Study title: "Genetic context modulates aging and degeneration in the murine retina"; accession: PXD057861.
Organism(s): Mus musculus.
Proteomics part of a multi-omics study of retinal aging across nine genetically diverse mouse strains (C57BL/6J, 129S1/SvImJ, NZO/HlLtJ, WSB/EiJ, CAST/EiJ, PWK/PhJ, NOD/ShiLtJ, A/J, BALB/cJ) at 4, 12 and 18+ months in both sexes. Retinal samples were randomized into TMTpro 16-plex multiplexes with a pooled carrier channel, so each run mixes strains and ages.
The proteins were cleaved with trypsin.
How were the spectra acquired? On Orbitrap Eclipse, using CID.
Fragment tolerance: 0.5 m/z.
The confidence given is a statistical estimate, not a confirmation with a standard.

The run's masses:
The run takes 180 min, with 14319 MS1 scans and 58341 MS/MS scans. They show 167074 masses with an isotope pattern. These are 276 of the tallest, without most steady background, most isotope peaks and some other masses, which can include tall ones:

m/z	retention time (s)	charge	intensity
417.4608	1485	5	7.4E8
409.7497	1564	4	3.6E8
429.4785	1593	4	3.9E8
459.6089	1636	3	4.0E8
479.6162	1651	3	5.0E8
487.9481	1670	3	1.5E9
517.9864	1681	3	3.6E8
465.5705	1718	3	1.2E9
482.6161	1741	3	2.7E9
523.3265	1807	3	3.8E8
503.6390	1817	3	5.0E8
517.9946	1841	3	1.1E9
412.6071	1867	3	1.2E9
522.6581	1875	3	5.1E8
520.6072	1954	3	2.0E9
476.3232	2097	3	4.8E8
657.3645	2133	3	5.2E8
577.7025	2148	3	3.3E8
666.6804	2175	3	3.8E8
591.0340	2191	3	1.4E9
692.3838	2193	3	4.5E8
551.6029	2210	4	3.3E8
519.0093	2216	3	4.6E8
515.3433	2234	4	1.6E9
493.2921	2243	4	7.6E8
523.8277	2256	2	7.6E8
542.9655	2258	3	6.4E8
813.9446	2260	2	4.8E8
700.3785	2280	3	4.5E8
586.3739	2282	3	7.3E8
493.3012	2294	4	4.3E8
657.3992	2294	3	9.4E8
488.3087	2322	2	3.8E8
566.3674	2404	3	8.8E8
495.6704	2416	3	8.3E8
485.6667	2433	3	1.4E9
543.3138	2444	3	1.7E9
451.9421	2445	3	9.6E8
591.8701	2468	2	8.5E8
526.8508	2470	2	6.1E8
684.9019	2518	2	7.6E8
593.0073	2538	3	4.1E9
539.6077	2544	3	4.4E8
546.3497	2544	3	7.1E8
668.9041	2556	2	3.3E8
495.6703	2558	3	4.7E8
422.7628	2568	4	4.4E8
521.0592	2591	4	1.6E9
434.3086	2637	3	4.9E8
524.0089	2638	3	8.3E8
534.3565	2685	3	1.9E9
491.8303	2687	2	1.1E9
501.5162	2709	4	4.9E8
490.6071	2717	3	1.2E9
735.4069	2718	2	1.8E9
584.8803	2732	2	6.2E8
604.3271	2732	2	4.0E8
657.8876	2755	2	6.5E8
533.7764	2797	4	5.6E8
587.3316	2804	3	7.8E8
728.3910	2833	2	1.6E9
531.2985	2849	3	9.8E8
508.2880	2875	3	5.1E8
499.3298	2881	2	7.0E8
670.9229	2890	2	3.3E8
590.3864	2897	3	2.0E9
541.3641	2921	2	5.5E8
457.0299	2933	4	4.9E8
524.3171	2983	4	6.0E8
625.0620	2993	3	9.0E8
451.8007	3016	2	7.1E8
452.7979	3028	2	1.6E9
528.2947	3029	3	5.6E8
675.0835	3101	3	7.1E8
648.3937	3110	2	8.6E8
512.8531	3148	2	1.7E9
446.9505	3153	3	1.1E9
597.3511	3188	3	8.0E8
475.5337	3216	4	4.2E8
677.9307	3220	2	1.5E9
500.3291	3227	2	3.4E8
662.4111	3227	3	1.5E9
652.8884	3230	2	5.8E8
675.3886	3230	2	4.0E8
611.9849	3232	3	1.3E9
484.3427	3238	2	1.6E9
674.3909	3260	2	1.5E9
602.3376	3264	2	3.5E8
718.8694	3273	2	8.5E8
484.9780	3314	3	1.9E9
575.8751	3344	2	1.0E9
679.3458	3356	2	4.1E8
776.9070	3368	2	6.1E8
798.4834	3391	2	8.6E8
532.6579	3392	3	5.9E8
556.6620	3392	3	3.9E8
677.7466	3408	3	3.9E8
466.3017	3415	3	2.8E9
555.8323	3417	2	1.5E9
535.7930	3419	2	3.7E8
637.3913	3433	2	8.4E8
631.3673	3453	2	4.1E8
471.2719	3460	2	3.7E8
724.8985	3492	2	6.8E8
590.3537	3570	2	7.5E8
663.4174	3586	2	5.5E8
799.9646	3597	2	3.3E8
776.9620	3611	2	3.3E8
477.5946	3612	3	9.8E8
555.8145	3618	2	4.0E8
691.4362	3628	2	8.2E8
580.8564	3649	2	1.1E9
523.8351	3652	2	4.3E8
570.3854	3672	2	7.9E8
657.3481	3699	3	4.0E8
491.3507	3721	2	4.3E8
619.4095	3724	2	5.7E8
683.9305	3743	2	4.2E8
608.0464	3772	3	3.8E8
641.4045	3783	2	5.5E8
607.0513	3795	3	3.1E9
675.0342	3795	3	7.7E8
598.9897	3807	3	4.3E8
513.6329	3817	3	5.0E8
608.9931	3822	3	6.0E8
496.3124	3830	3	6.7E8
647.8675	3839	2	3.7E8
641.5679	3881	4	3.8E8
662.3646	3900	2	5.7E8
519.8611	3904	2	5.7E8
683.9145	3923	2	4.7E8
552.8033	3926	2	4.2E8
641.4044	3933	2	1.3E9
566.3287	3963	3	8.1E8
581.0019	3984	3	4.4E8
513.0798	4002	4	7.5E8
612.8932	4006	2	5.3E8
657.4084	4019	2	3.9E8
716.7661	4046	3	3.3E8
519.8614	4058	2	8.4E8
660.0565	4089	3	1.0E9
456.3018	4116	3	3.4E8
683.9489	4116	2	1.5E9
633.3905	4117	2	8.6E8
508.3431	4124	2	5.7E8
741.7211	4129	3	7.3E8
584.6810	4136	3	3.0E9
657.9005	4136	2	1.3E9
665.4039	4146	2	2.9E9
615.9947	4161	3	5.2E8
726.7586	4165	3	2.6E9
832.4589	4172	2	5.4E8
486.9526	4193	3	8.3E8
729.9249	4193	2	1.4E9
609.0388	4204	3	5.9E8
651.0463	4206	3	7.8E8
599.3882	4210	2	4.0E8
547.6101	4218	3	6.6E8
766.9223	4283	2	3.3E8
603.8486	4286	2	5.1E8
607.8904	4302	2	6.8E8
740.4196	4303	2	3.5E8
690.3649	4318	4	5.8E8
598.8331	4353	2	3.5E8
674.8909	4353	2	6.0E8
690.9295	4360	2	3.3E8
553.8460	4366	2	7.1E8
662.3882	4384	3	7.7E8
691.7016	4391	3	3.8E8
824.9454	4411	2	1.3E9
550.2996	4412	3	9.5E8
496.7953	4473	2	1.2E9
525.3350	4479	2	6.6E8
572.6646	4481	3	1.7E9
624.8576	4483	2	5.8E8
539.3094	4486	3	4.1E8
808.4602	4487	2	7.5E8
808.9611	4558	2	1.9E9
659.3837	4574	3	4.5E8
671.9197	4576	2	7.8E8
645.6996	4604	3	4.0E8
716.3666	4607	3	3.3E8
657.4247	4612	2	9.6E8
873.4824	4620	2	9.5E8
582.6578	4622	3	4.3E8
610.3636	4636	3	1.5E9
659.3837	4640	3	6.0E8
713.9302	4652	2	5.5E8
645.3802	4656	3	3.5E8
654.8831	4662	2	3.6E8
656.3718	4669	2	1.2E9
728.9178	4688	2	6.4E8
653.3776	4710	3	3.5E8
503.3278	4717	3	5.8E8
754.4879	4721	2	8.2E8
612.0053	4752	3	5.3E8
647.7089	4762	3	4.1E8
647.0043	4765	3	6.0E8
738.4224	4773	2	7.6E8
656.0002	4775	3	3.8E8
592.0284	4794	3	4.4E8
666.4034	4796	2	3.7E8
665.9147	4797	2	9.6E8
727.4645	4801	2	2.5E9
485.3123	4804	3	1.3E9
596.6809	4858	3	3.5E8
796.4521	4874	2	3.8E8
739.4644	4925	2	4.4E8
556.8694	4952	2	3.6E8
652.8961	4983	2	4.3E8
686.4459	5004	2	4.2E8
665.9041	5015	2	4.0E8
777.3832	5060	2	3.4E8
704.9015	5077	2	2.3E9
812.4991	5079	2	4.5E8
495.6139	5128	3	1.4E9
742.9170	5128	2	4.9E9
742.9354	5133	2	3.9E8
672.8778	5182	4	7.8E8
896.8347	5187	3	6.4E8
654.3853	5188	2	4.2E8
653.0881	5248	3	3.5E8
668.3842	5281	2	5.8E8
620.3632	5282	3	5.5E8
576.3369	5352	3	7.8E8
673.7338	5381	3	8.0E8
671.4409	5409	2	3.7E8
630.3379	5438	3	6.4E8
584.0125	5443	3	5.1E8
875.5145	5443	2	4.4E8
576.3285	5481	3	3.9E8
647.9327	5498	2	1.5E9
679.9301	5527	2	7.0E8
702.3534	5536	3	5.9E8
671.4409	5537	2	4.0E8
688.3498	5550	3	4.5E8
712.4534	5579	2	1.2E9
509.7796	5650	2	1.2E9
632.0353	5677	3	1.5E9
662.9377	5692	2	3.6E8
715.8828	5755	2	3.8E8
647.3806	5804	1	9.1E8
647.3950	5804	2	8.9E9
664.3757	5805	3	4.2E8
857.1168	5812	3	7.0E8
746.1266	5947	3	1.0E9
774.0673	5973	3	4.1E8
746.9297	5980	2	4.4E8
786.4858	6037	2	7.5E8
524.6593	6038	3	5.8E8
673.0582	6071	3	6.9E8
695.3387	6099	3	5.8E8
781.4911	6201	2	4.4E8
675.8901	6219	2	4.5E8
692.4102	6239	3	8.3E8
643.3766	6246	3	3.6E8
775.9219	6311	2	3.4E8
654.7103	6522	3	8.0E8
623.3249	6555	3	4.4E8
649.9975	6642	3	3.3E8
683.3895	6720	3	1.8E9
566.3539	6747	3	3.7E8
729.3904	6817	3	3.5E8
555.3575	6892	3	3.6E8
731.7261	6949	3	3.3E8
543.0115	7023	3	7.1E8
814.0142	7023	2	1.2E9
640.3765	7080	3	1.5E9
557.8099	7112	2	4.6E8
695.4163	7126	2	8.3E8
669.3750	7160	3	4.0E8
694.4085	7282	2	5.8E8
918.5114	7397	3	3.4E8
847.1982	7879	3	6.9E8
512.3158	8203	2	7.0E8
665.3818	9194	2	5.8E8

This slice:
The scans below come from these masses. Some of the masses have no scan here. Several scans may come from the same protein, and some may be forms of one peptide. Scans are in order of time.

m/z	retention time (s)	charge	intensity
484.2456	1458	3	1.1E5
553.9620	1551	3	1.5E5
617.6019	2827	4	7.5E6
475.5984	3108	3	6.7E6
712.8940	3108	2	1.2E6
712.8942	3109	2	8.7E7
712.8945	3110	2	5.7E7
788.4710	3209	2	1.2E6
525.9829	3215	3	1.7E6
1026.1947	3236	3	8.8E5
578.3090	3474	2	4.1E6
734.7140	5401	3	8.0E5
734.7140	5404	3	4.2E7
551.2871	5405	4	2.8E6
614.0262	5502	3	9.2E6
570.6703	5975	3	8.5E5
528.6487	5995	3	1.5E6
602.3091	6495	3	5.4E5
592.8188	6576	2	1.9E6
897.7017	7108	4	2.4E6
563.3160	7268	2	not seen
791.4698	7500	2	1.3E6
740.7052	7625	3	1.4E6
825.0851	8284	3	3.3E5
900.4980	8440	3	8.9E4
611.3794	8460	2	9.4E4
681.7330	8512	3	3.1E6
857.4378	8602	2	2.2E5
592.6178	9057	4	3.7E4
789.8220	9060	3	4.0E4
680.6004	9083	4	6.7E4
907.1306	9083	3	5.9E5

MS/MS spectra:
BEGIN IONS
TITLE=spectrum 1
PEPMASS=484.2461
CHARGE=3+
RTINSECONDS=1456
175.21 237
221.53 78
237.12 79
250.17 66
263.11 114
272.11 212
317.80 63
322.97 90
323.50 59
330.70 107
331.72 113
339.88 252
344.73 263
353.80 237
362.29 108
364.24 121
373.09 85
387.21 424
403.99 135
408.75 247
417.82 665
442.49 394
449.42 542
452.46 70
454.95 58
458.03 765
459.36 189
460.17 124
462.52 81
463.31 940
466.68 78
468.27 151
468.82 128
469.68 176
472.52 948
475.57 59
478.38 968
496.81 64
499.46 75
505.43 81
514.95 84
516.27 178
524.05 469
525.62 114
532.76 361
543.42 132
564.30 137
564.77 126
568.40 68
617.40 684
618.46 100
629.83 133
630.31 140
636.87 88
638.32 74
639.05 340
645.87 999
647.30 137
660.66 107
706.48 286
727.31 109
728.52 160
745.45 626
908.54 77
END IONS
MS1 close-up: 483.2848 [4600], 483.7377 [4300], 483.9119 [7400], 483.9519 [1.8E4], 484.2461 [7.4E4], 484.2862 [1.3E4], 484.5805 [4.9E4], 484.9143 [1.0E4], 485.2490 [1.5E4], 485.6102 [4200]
Peptide call: (+304.21)-HTYQTEPDR
Match confidence: 0.99
Peak annotations: y1 (175.21), b3++ (353.80), y3 (387.21), b4-H2O++ (408.75), b4++ (417.82), b1 (442.49), y7++ (454.95), b5-H2O++ (459.36), b5++ (468.27), precursor-H2O+++ (478.38), y8++ (505.43), y4 (516.27), b6-H2O++ (524.05), b6++ (532.76), b2 (543.42), y5 (617.40), y5 isotope (618.46), b8++ (639.05), b3 (706.48), y6 (745.45), y7 (908.54)

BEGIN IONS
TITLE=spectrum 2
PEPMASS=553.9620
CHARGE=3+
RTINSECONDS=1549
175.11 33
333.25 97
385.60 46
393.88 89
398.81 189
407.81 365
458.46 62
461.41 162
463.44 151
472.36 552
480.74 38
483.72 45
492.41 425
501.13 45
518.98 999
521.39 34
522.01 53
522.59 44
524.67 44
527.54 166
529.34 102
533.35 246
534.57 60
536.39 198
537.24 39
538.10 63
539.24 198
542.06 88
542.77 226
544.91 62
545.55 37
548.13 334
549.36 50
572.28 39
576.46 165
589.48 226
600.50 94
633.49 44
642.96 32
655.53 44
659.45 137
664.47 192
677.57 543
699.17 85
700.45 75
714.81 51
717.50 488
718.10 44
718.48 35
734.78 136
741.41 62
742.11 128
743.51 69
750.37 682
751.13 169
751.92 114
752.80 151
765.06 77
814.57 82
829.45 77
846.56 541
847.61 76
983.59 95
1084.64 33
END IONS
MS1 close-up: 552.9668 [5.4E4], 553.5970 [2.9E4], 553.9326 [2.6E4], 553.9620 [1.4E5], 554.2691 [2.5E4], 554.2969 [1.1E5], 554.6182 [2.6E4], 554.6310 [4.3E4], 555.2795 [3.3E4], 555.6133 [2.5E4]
Peptide call: (+304.21)-ASLTHEQQQSAR
Match confidence: 0.99
Peak annotations: y1 (175.11), y3 (333.25), b5++ (407.81), y4 (461.41), b2 (463.44), b6++ (472.36), y8++ (492.41), b7-H2O++ (527.54), b7++ (536.39), y9++ (542.77), precursor-H2O+++ (548.13), b3 (576.46), y5 (589.48), b8++ (600.50), y11++ (642.96), b9-H2O++ (655.53), b4-H2O (659.45), b9++ (664.47), b4 (677.57), b10-H2O++ (699.17), y6-NH3 (700.45), y6 (717.50), b11++ (743.51), b5 (814.57), y7 (846.56), y7 isotope (847.61), y8 (983.59), y9 (1084.64)

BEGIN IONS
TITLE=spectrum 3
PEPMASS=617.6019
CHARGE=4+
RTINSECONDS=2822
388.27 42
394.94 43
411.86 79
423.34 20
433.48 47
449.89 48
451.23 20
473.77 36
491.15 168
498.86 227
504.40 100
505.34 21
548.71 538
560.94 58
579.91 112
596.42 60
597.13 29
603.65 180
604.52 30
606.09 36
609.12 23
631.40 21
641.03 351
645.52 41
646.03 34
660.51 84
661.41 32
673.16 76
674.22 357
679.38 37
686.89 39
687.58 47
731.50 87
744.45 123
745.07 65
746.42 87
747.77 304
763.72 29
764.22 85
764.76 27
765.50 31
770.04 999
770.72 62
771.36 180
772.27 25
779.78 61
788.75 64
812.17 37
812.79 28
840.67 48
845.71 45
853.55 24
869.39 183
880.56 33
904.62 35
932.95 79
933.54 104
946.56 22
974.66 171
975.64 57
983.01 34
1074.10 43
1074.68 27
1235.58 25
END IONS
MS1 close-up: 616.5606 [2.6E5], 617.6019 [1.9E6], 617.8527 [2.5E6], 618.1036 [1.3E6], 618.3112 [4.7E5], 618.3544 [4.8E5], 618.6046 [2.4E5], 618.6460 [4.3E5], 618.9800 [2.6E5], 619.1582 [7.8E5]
Peptide call: (+304.21)-QAVGAGGEFGGHDK(+304.21)PK(+304.21)
Match confidence: 0.99
Peak annotations: y3++ (491.15), y8+++ (498.86), b2 (504.40), b2 isotope (505.34), y2 or y4++ (548.71), y11+++ (579.91), b3 or y12+++ (603.65), b14+++ (641.03), b4 (660.51), b4 isotope (661.41), y7++ (674.22), b5 (731.50), b13++ (744.45), y8++ (747.77), b6 (788.75), y9++ (812.17), y10++ (840.67), b7 (845.71), y11++ (869.39), y12++ (904.62), b8 (974.66), b8 isotope (975.64)

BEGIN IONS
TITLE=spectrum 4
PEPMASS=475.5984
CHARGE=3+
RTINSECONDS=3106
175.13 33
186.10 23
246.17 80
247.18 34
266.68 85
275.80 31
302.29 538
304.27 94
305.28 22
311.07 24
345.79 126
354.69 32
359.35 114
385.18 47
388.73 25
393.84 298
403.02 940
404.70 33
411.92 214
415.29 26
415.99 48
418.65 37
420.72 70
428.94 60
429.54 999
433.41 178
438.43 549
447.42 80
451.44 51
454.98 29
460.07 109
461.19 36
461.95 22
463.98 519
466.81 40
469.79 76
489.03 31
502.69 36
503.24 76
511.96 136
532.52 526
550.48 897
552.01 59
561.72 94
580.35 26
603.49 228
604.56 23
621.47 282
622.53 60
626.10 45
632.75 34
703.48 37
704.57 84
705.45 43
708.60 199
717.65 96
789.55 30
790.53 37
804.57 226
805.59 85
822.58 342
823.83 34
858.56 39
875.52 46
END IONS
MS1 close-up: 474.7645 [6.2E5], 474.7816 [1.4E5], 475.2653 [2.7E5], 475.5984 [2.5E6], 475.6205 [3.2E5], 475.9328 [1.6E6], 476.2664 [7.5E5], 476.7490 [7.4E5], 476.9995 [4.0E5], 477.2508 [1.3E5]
Peptide call: (+304.21)-QVANSAFVER
Match confidence: 0.99
Peak annotations: y4++ (275.80), b3++ or y5-H2O++ (302.29), y2 (304.27), y6-H2O++ (345.79), b4++ (359.35), b5-H2O++ (393.84), b5++ (403.02), y7++ (411.92), b6-H2O++ (429.54), b1 (433.41), b6++ (438.43), y8++ (447.42), b7++ (511.96), b2 (532.52), y4 (550.48), b8++ (561.72), b3 (603.49), b3 isotope (604.56), y5 (621.47), y5 isotope (622.53), b9++ (626.10), y6 (708.60), b4 (717.65), b5 (804.57), b5 isotope (805.59), y7 (822.58), b6-NH3 (858.56)

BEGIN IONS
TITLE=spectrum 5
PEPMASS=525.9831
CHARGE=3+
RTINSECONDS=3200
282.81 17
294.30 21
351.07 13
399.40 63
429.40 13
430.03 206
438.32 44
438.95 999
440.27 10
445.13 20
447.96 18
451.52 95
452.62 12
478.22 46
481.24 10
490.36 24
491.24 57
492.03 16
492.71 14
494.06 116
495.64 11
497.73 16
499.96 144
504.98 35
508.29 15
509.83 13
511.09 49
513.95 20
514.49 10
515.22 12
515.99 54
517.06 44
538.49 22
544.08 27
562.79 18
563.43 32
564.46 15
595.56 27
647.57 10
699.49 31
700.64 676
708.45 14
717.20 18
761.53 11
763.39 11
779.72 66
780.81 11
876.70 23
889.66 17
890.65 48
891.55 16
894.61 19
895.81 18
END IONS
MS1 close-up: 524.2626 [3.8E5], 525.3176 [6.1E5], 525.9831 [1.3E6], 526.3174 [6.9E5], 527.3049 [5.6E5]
Peptide call: (+304.21)-GGAPLPPSGSK(+304.21)
Match confidence: 0.99
Peak annotations: b6++ (399.40), y6-H2O++ (430.03), y6++ (438.95), y1 (451.52), y1 isotope (452.62), b3 (490.36), b9-H2O++ (511.09), y2 (538.49), y8++ (544.08), b10++ (563.43), y3 (595.56), b5 (700.64)

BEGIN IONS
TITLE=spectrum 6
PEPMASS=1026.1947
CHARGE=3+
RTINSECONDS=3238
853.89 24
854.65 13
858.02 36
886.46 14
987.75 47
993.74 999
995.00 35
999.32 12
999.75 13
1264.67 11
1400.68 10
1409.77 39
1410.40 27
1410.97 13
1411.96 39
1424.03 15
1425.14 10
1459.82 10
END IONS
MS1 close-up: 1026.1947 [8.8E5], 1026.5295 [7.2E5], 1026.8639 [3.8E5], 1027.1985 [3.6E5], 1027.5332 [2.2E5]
Peptide call: (+304.21)-DK(+304.21)EVS(+79.97)DDEAEEK(+304.21)EEK(+304.21)
Match confidence: 0.50
Peak annotations: y14-H3PO4+++ (853.89), y9++ (858.02), precursor-H3PO4+++ (993.74)

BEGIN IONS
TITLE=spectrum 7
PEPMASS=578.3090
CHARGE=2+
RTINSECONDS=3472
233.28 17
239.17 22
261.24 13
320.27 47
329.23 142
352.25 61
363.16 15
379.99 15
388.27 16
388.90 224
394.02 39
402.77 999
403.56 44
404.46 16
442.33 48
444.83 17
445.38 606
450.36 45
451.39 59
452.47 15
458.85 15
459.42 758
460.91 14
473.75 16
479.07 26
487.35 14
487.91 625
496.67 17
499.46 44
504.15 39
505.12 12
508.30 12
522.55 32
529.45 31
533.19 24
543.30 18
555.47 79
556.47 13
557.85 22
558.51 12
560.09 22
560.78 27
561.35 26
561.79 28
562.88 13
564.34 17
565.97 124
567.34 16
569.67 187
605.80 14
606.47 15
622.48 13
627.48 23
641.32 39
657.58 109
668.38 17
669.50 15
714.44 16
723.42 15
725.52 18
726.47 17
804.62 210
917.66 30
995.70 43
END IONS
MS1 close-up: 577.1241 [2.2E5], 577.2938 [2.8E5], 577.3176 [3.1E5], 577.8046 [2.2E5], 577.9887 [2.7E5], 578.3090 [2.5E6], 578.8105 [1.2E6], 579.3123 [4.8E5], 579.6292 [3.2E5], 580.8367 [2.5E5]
Peptide call: (+304.21)-HSQFIGY
Match confidence: 0.99
Peak annotations: y2 (239.17), y3 (352.25), b4++ (402.77), b1 (442.33), b5++ (459.42), b6++ (487.91), y4 (499.46), b2 (529.45), precursor-H2O++ (569.67), y5 (627.48), b3 (657.58), b4 (804.62), b5 (917.66)

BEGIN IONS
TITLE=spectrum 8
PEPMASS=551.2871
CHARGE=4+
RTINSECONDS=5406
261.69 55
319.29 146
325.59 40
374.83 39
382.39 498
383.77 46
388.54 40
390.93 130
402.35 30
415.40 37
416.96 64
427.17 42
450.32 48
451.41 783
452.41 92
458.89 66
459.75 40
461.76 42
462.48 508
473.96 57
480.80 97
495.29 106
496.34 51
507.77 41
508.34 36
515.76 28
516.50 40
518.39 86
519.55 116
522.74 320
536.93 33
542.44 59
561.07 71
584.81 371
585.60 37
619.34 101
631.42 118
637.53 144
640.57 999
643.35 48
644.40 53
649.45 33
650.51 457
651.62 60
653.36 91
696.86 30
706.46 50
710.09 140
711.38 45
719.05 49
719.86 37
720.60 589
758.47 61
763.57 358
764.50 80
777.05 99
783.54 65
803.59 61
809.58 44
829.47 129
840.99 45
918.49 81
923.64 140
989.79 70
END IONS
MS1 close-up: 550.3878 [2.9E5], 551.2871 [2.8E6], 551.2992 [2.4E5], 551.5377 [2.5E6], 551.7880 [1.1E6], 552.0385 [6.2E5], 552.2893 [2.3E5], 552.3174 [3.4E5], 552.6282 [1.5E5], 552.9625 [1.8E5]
Peptide call: (+304.21)-DVMIC(+57.02)PDTSLEDAK(+304.21)
Match confidence: 0.99
Peak annotations: y3++ (319.29), b4++ (382.39), y1 (451.41), y1 isotope (452.41), b5++ (462.48), b2 (519.55), y3 (637.53), y9++ (640.57), b3 (650.51), b3 isotope (651.62), b9-H2O++ (653.36), b10-H2O++ (710.09), b10++ (719.05), y10++ (720.60), b4 (763.57), b4 isotope (764.50), y11++ (777.05), b11++ (783.54), b12++ (840.99), b5 (923.64)

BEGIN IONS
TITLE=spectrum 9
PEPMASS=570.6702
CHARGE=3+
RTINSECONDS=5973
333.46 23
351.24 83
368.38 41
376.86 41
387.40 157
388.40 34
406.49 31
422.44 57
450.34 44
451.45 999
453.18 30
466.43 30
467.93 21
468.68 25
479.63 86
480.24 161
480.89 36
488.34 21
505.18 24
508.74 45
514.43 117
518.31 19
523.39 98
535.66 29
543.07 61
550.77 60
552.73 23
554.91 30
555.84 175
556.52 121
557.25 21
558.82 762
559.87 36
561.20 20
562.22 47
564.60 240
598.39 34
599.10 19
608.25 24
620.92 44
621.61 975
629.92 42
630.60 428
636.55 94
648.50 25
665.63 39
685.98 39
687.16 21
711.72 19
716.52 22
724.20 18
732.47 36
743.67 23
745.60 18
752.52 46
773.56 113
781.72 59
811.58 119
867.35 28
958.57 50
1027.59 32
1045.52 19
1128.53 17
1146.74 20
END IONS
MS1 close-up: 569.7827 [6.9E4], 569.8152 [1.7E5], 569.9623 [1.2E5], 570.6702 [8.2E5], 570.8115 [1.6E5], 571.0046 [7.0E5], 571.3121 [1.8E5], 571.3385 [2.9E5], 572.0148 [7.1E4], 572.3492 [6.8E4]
Peptide call: (+304.21)-TLEYFSTLK(+304.21)
Match confidence: 0.99
Peak annotations: y4++ (376.86), y5++ (450.34), y1 (451.45), b5++ (480.24), b6-H2O++ (514.43), y2 (564.60), b8-H2O++ (621.61), b8++ (630.60), y3 (665.63), y4 (752.52), b4 (811.58), b5 (958.57), b7 (1146.74)

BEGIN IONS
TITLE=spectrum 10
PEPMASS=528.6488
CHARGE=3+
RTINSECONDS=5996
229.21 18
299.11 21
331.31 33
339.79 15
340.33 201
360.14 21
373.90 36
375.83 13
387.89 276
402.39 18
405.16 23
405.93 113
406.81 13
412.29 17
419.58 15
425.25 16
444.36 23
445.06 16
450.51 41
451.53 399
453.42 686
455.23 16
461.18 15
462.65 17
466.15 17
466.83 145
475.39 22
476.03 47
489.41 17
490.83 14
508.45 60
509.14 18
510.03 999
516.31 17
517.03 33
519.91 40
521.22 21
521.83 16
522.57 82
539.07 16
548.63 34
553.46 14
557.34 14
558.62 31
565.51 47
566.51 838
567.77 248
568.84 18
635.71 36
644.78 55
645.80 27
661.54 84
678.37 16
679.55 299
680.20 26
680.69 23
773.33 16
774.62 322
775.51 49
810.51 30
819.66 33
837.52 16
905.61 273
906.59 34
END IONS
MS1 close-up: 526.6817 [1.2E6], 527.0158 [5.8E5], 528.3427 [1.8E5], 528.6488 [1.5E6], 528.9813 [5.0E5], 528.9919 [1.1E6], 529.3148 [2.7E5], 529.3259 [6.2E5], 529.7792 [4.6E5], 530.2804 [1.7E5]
Peptide call: (+304.21)-LENLMLDK(+304.21)
Match confidence: 0.75
Peak annotations: y3++ (340.33), b4++ (387.89), y4++ (405.93), b5-H2O++ (444.36), y1 (451.53), b5++ (453.42), b6++ (510.03), y2 (566.51), b7++ (567.77), b3 (661.54), y3 (679.55), b4 (774.62), b4 isotope (775.51), y4 (810.51), b5 (905.61), b5 isotope (906.59)

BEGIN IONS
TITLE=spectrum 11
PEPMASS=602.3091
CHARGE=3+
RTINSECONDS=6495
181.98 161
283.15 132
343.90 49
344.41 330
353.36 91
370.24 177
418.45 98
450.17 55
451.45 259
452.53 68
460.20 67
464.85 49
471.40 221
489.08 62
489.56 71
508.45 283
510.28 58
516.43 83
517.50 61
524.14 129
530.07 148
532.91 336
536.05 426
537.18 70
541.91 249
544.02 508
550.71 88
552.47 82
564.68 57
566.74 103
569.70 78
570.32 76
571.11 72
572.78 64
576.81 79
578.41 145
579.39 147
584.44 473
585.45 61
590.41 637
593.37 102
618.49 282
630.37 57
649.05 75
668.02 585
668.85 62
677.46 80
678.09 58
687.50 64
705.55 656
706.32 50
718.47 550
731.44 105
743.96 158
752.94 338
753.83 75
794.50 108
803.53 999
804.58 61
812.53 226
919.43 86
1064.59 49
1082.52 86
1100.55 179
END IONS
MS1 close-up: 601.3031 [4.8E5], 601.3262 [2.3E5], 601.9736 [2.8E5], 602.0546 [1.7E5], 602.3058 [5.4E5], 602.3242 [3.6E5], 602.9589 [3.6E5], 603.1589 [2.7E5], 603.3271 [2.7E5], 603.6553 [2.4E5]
Peptide call: (+304.21)-LVTSPC(+57.02)C(+57.02)IVTSTY
Match confidence: 0.99
Peak annotations: y2 (283.15), b4++ (353.36), y3 (370.24), b1 (418.45), y4 (471.40), a2 (489.56), y5 (570.32), a3 (590.41), b3 (618.49), b9++ (668.02), b4-H2O (687.50), b4 (705.55), b10++ (718.47), b11-H2O++ (752.94), b12-H2O++ (803.53), b12++ (812.53), y9-H2O (1082.52), y9 (1100.55)

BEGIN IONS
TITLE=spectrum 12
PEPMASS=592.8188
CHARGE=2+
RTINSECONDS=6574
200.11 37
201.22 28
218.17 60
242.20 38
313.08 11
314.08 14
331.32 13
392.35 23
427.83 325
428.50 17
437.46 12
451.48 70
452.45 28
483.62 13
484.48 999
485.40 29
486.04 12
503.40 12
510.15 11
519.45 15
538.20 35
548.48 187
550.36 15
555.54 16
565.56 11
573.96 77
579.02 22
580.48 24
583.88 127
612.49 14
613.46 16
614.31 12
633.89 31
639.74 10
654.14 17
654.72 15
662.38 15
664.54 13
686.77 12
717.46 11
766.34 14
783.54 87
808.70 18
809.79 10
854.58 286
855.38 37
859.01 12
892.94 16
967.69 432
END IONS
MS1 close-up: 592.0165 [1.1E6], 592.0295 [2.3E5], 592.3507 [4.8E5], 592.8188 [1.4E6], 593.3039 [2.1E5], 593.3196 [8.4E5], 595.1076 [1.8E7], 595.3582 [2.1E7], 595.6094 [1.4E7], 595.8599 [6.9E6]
Peptide call: (+304.21)-AFMEALQA
Match confidence: 0.99
Peak annotations: y2-H2O (200.11), y2 (218.17), precursor-H2O++ (583.88), b4 (783.54), b5 (854.58), b5 isotope (855.38), b6 (967.69)

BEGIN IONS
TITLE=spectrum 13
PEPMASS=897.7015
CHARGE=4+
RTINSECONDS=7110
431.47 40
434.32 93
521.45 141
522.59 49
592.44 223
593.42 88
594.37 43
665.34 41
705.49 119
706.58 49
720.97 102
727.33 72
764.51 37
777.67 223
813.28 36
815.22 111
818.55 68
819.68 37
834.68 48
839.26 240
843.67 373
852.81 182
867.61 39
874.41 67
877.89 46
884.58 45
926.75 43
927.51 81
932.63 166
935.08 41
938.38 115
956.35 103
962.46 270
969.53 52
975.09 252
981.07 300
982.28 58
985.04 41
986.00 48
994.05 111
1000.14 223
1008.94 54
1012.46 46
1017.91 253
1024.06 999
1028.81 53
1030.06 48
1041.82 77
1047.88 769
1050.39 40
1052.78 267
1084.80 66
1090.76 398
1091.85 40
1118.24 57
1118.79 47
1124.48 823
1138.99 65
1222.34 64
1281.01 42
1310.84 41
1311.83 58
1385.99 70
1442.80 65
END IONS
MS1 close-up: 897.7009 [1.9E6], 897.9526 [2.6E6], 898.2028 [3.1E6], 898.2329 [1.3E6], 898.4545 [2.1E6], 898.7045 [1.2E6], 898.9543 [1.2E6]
Peptide call: no peptide assigned

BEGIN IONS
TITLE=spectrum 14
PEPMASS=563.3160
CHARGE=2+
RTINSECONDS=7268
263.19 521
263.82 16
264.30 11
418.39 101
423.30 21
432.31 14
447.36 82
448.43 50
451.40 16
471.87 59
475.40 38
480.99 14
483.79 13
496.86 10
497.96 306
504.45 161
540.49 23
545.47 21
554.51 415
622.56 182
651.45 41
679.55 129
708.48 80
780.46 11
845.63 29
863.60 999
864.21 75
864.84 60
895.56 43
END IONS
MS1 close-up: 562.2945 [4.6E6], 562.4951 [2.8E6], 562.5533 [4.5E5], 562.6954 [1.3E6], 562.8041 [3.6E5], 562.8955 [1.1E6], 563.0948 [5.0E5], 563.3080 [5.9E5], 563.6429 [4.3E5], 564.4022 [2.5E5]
Peptide call: (+304.21)-IGFGPSPF
Match confidence: 0.99
Peak annotations: y2 (263.19), b1 (418.39), y4 (447.36), b2 (475.40), y5 (504.45), precursor-H2O++ (554.51), b3 (622.56), y6 (651.45), b4 (679.55), y7 (708.48), b6-H2O (845.63), b6 (863.60)

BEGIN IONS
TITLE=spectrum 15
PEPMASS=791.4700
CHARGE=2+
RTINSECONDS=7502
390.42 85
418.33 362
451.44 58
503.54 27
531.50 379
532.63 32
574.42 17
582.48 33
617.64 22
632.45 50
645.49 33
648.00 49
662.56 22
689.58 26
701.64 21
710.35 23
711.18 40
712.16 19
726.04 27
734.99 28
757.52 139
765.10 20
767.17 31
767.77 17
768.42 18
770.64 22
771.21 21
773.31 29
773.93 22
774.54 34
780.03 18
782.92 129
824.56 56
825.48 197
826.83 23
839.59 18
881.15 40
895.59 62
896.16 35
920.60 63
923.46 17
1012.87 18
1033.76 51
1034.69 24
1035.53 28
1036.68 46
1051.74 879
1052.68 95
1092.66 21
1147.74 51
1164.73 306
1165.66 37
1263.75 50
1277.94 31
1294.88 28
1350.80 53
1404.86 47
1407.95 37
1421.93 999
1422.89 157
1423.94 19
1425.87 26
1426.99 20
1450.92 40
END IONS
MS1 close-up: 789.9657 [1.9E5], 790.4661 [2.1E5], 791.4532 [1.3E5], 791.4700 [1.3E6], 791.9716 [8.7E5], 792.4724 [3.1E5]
Peptide call: (+304.21)-LIPEYLNFIR
Match confidence: 0.99
Peak annotations: a1 (390.42), b1 (418.33), a2 (503.54), b2 (531.50), b2 isotope (532.63), y5-NH3 (645.49), y5 (662.56), b4 (757.52), y6 (825.48), b5 (920.60), b6 (1033.76), y8 (1051.74), y8 isotope (1052.68), b7 (1147.74), y9 (1164.73), y9 isotope (1165.66), b8 (1294.88), b9 (1407.95)

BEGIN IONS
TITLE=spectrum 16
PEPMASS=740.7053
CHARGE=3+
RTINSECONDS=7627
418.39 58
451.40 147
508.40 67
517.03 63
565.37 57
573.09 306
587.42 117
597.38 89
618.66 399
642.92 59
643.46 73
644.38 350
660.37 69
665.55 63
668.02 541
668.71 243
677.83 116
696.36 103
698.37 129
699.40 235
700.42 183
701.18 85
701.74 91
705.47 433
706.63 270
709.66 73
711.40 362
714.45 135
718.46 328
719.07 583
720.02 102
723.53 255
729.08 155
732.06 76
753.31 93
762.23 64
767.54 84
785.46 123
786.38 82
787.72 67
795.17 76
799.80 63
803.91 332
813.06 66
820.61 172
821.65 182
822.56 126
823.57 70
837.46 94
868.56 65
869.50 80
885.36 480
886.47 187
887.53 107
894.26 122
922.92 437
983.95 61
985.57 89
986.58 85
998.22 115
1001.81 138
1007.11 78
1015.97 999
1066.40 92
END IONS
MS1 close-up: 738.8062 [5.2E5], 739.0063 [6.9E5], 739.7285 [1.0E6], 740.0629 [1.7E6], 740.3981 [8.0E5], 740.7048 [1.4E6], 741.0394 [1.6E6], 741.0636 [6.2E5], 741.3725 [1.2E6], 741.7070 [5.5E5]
Relative to scan 11, the neutral mass is about 415.19 Da heavier. Recurring here: that scan's b1, b4, b9++ and b10++. Moved by the same mass: that scan's y2 to 698.37 (y6 here), y3 to 785.46 (y7 here), y5 to 985.57 (y9 here).
Peptide call: (+304.21)-LVTSPC(+57.02)C(+57.02)IVTSTYGWTA
Match confidence: 0.90
Peak annotations: b1 (418.39), y5 (597.38), b8++ or b3 (618.66), b9++ (668.02), y6 (698.37), b4 (705.47), b10++ (718.46), b11++ (762.23), y7 (785.46), b13-H2O++ (885.36), b13++ (894.26), b14++ (922.92), y9 (985.57), b15++ (1015.97), b16++ (1066.40)

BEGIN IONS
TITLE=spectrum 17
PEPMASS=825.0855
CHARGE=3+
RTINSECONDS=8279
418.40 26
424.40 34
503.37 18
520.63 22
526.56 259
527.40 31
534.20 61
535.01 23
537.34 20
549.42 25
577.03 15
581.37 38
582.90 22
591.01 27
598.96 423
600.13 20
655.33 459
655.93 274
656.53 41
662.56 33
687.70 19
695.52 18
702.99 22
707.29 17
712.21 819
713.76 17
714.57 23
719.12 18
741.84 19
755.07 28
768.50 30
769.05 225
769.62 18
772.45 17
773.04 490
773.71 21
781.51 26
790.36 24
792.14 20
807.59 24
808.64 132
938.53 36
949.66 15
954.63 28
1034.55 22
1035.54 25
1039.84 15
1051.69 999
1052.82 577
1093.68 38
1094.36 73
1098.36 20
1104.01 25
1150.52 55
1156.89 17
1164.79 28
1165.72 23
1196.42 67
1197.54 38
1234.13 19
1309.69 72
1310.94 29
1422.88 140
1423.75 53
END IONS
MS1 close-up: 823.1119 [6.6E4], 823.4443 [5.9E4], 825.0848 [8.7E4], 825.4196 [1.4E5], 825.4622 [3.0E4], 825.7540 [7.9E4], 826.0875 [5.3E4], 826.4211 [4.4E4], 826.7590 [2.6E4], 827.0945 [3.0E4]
Against scan 15, this peptide measures about 891.31 Da heavier. Recurring here: scan 15's b1, y5, y8 and y9. Shifted by that mass: that scan's b2 to 1422.88 (b9 here).
Peptide call: (+304.21)-IMDNC(+57.02)EELIPEYLNFIR
Match confidence: 0.99
Peak annotations: b1 (418.40), y8++ (526.56), y9++ (582.90), b7++ (598.96), b8++ (655.33), y5 (662.56), b9-H2O++ (702.99), b9++ (712.21), y12++ (768.50), y6-H2O (807.59), y6-NH3 (808.64), b5 (938.53), y8 (1051.69), y8 isotope (1052.82), b15++ (1093.68), y9 (1164.79), y9 isotope (1165.72), b8 (1309.69), b9 (1422.88), b9 isotope (1423.75)

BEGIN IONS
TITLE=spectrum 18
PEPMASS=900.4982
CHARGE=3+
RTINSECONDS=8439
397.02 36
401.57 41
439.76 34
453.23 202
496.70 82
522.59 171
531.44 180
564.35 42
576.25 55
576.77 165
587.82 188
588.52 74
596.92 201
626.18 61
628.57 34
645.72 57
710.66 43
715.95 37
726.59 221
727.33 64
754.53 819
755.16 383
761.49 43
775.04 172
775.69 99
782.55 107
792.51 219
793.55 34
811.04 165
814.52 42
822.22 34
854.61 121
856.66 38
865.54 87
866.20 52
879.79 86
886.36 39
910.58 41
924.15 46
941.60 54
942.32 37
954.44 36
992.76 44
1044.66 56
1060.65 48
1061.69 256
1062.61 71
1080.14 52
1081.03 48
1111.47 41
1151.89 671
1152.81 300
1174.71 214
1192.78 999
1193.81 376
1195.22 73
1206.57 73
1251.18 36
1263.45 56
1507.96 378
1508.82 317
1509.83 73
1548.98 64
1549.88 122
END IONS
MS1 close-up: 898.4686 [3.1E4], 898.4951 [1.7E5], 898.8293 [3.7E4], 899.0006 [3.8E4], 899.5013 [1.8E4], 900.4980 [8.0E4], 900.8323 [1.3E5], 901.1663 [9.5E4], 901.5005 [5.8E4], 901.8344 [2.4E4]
Peptide call: (+304.21)-VC(+57.02)LDLSSLPC(+57.02)VPLSQPVELLR
Match confidence: 0.99
Peak annotations: b2 (564.35), y10++ (576.77), b8++ (596.92), y11++ (626.18), y6 (726.59), y13++ (754.53), b11++ (775.04), b4 (792.51), b4 isotope (793.55), y14++ (811.04), b12-H2O++ (814.52), y7 (854.61), y8 (941.60), b6 (992.76), b7-H2O (1061.69), b7-H2O isotope (1062.61), y10 (1151.89), y10 isotope (1152.81), b8-H2O (1174.71), b8 (1192.78), b8 isotope (1193.81), b20++ (1263.45), y13 (1507.96), y13 isotope (1508.82), b11 (1548.98)

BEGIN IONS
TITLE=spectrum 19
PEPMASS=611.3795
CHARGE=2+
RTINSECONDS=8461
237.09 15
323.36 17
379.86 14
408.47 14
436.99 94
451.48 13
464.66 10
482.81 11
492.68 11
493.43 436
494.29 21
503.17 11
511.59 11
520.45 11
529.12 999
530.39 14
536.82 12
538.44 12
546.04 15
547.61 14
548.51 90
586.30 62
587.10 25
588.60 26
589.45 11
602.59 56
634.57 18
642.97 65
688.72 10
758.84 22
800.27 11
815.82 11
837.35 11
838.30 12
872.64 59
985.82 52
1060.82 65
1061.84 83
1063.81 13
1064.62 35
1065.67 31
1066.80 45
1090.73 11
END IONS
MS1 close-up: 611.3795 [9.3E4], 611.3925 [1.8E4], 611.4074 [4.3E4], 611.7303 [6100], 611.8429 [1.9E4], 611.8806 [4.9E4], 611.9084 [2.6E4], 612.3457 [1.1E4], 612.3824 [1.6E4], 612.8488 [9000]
Peptide call: (+304.21)-VALGLGGLAF
Match confidence: 0.80
Peak annotations: b3 (588.60), b3 isotope (589.45), precursor-H2O++ (602.59), b5 (758.84), b7 (872.64), b8 (985.82)

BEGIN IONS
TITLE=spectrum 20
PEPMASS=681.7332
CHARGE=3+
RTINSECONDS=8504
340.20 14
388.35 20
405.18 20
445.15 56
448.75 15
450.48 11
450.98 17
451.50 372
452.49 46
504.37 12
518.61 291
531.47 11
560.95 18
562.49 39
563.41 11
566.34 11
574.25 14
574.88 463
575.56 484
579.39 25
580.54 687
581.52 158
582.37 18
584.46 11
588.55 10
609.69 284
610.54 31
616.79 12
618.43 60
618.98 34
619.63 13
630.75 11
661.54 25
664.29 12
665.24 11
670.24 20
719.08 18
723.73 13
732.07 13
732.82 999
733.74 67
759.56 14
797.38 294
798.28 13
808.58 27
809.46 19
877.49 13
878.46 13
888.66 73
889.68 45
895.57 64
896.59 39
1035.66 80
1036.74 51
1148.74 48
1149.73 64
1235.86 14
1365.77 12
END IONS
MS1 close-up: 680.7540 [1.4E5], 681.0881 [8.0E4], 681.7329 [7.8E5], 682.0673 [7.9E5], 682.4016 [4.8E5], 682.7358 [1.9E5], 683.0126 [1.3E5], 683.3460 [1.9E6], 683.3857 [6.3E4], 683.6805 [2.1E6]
Peptide call: (+304.21)-LLVEEFISEVEK(+304.21)
Match confidence: 0.99
Peak annotations: y1 (451.50), y1 isotope (452.49), b6++ (518.61), y2-H2O (562.49), y2-H2O isotope (563.41), b7++ (574.88), y2 (580.54), y2 isotope (581.52), b8-H2O++ (609.69), b8++ (618.43), y3-H2O (661.54), b10++ (732.82), b11++ (797.38), y4 (808.58), y4 isotope (809.46), b5 (888.66), b5 isotope (889.68), y5 (895.57), y5 isotope (896.59), b6 (1035.66), b6 isotope (1036.74), b7 (1148.74)

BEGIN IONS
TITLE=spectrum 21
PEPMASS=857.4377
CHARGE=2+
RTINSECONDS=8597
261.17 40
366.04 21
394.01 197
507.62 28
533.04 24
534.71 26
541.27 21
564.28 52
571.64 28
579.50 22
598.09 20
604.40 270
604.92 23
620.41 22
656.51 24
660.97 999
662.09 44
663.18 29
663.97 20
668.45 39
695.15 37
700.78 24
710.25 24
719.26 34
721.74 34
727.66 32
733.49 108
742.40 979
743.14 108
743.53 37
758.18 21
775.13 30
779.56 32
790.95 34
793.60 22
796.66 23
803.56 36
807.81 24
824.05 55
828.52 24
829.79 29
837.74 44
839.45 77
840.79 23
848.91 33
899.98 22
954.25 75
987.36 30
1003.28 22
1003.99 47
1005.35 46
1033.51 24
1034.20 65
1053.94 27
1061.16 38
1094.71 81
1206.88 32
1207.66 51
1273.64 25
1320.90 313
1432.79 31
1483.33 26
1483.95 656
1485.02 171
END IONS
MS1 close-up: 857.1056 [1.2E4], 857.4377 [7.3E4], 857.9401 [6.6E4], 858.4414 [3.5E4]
Peptide call: (+304.21)-YSTFSGFLLYPD
Match confidence: 0.50
Alternative assignments: (+304.21)-YSTFSGFIIYPD 0.50
These differ only by I and L, which have the same mass.
Peak annotations, taking the likeliest candidate: y3 (394.01), y5 (620.41), b3 (656.51), b4 (803.56), b7 (1094.71), b8 (1207.66), b9 (1320.90), b10 (1483.95), b10 isotope (1485.02)

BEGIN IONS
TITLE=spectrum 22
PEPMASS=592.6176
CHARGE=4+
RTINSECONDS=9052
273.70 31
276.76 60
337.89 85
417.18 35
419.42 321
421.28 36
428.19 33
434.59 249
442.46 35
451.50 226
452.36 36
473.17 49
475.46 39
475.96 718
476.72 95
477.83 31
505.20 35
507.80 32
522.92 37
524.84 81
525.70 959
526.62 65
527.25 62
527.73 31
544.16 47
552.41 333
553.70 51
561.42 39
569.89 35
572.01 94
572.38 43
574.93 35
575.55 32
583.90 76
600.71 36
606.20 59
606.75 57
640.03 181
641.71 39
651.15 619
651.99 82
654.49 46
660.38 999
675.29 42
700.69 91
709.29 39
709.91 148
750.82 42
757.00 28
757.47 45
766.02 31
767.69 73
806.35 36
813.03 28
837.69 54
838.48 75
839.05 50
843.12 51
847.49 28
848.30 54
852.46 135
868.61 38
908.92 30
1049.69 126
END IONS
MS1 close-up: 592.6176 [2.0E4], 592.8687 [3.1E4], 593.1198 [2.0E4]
Peptide call: (+304.21)-GALQYLVPILTQTLTK(+304.21)
Match confidence: 0.90
Peak annotations: b4++ (337.89), b5++ (419.42), y1 (451.50), y1 isotope (452.36), b6++ (475.96), b7++ (525.70), y2 (552.41), y9-H2O++ (651.15), y9++ (660.38), y10-H2O++ (700.69), y10++ (709.91), y11++ (766.02), b13++ (852.46), b7 (1049.69)

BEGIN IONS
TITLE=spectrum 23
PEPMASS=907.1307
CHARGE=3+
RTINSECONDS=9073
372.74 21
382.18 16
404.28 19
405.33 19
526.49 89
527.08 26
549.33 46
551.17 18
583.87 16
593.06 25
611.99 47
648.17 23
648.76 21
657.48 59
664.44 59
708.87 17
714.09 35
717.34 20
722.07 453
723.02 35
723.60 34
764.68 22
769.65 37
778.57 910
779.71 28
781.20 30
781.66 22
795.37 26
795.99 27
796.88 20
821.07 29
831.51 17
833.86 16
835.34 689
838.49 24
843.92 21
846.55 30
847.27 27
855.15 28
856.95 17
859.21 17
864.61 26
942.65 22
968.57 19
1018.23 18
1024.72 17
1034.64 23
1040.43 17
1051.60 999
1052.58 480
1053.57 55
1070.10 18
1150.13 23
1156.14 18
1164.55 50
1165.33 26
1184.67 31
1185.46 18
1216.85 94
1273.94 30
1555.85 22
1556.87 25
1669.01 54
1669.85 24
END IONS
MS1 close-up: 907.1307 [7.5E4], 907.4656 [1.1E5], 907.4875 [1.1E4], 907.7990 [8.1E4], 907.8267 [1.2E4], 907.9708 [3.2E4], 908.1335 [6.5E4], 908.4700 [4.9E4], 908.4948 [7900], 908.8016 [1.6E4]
Compared with scan 17, this peptide measures about 246.14 Da heavier. Shared peaks include scan 17's y8, y8++ and y9. Shifted by that mass, divided by the ion's charge: scan 17's b1 to 664.44 (b3 here), b5 to 1184.67 (b7 here), b7++ to 722.07 (b9++ here), b8 to 1555.85 (b10 here), b8++ to 778.57 (b10++ here).
Peptide call: (+304.21)-VFIMDNC(+57.02)EELIPEYLNFIR
Match confidence: 0.99
Peak annotations: b1 (404.28), y8++ (526.49), y4 (549.33), b3 (664.44), b9++ (722.07), b10++ (778.57), b4 (795.37), b11++ (835.34), y8-NH3 (1034.64), y8 (1051.60), y8 isotope (1052.58), y9 (1164.55), b7 (1184.67), b17++ (1216.85), b10 (1555.85), b10 isotope (1556.87)

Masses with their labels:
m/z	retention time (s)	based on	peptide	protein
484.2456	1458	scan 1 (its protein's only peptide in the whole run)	(+304.21)-HTYQTEPDR	Ampd3 (rests on one peptide)
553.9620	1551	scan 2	(+304.21)-ASLTHEQQQSAR	Chchd6
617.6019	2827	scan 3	(+304.21)-QAVGAGGEFGGHDK(+304.21)PK(+304.21)	Slc32a1
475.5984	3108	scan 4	(+304.21)-QVANSAFVER	Hsp90aa1 (or a close relative)
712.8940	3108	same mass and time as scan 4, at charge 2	(+304.21)-QVANSAFVER	Hsp90aa1 (or a close relative)
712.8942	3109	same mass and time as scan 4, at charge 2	(+304.21)-QVANSAFVER	Hsp90aa1 (or a close relative)
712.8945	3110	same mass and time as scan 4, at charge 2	(+304.21)-QVANSAFVER	Hsp90aa1 (or a close relative)
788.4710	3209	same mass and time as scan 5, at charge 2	(+304.21)-GGAPLPPSGSK(+304.21)	Slc32a1
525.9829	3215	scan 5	(+304.21)-GGAPLPPSGSK(+304.21)	Slc32a1
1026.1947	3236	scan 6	(+304.21)-DK(+304.21)EVS(+79.97)DDEAEEK(+304.21)EEK(+304.21) (uncertain)	Hsp90aa1, if the peptide is right
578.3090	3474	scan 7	(+304.21)-HSQFIGY	Hsp90aa1 (or a close relative)
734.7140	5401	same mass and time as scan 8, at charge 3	(+304.21)-DVMIC(+57.02)PDTSLEDAK(+304.21)	Park7
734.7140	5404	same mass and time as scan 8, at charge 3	(+304.21)-DVMIC(+57.02)PDTSLEDAK(+304.21)	Park7
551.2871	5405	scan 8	(+304.21)-DVMIC(+57.02)PDTSLEDAK(+304.21)	Park7
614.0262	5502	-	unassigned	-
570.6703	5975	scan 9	(+304.21)-TLEYFSTLK(+304.21)	Rabggta
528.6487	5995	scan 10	(+304.21)-LENLMLDK(+304.21) (uncertain)	-
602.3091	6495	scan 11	(+304.21)-LVTSPC(+57.02)C(+57.02)IVTSTY	Hsp90aa1
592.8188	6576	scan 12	(+304.21)-AFMEALQA	Hsp90aa1 (or a close relative)
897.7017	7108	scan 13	unassigned	-
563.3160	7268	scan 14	(+304.21)-IGFGPSPF	Nefh
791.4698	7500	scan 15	(+304.21)-LIPEYLNFIR	Hsp90aa1 (or a close relative)
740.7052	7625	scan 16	(+304.21)-LVTSPC(+57.02)C(+57.02)IVTSTYGWTA	Hsp90aa1
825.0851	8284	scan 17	(+304.21)-IMDNC(+57.02)EELIPEYLNFIR	Hsp90aa1
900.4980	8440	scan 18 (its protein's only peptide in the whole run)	(+304.21)-VC(+57.02)LDLSSLPC(+57.02)VPLSQPVELLR	Prmt9 (rests on one peptide)
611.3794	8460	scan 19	(+304.21)-VALGLGGLAF (uncertain)	B3galt6, if the peptide is right
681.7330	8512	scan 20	(+304.21)-LLVEEFISEVEK(+304.21)	Impg2
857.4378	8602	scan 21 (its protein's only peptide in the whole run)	(+304.21)-YSTFSGFLLYPD (I or L uncertain)	C1ql2 (or a close relative) (rests on one peptide)
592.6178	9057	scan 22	(+304.21)-GALQYLVPILTQTLTK(+304.21)	Kpnb1
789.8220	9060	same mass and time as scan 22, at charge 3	(+304.21)-GALQYLVPILTQTLTK(+304.21)	Kpnb1
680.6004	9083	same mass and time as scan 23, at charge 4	(+304.21)-VFIMDNC(+57.02)EELIPEYLNFIR	Hsp90aa1
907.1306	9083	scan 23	(+304.21)-VFIMDNC(+57.02)EELIPEYLNFIR	Hsp90aa1

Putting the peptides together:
- Scans 3 and 5: 2 peptides of Vesicular inhibitory amino acid transporter (Slc32a1, O35633). These scans cover residues 88-98 and 100-115 of its 525 residues.
- Scans 4, 7, 11, 12, 15, 16, 17 and 23: 8 peptides of Heat shock protein HSP 90-alpha (Hsp90aa1, P07901). These scans cover residues 117-124, 210-216, 369-387, 502-511 and 593-609 of its 733 residues. 4 of the peptides could also come from a close relative. Scan 6 may belong here too.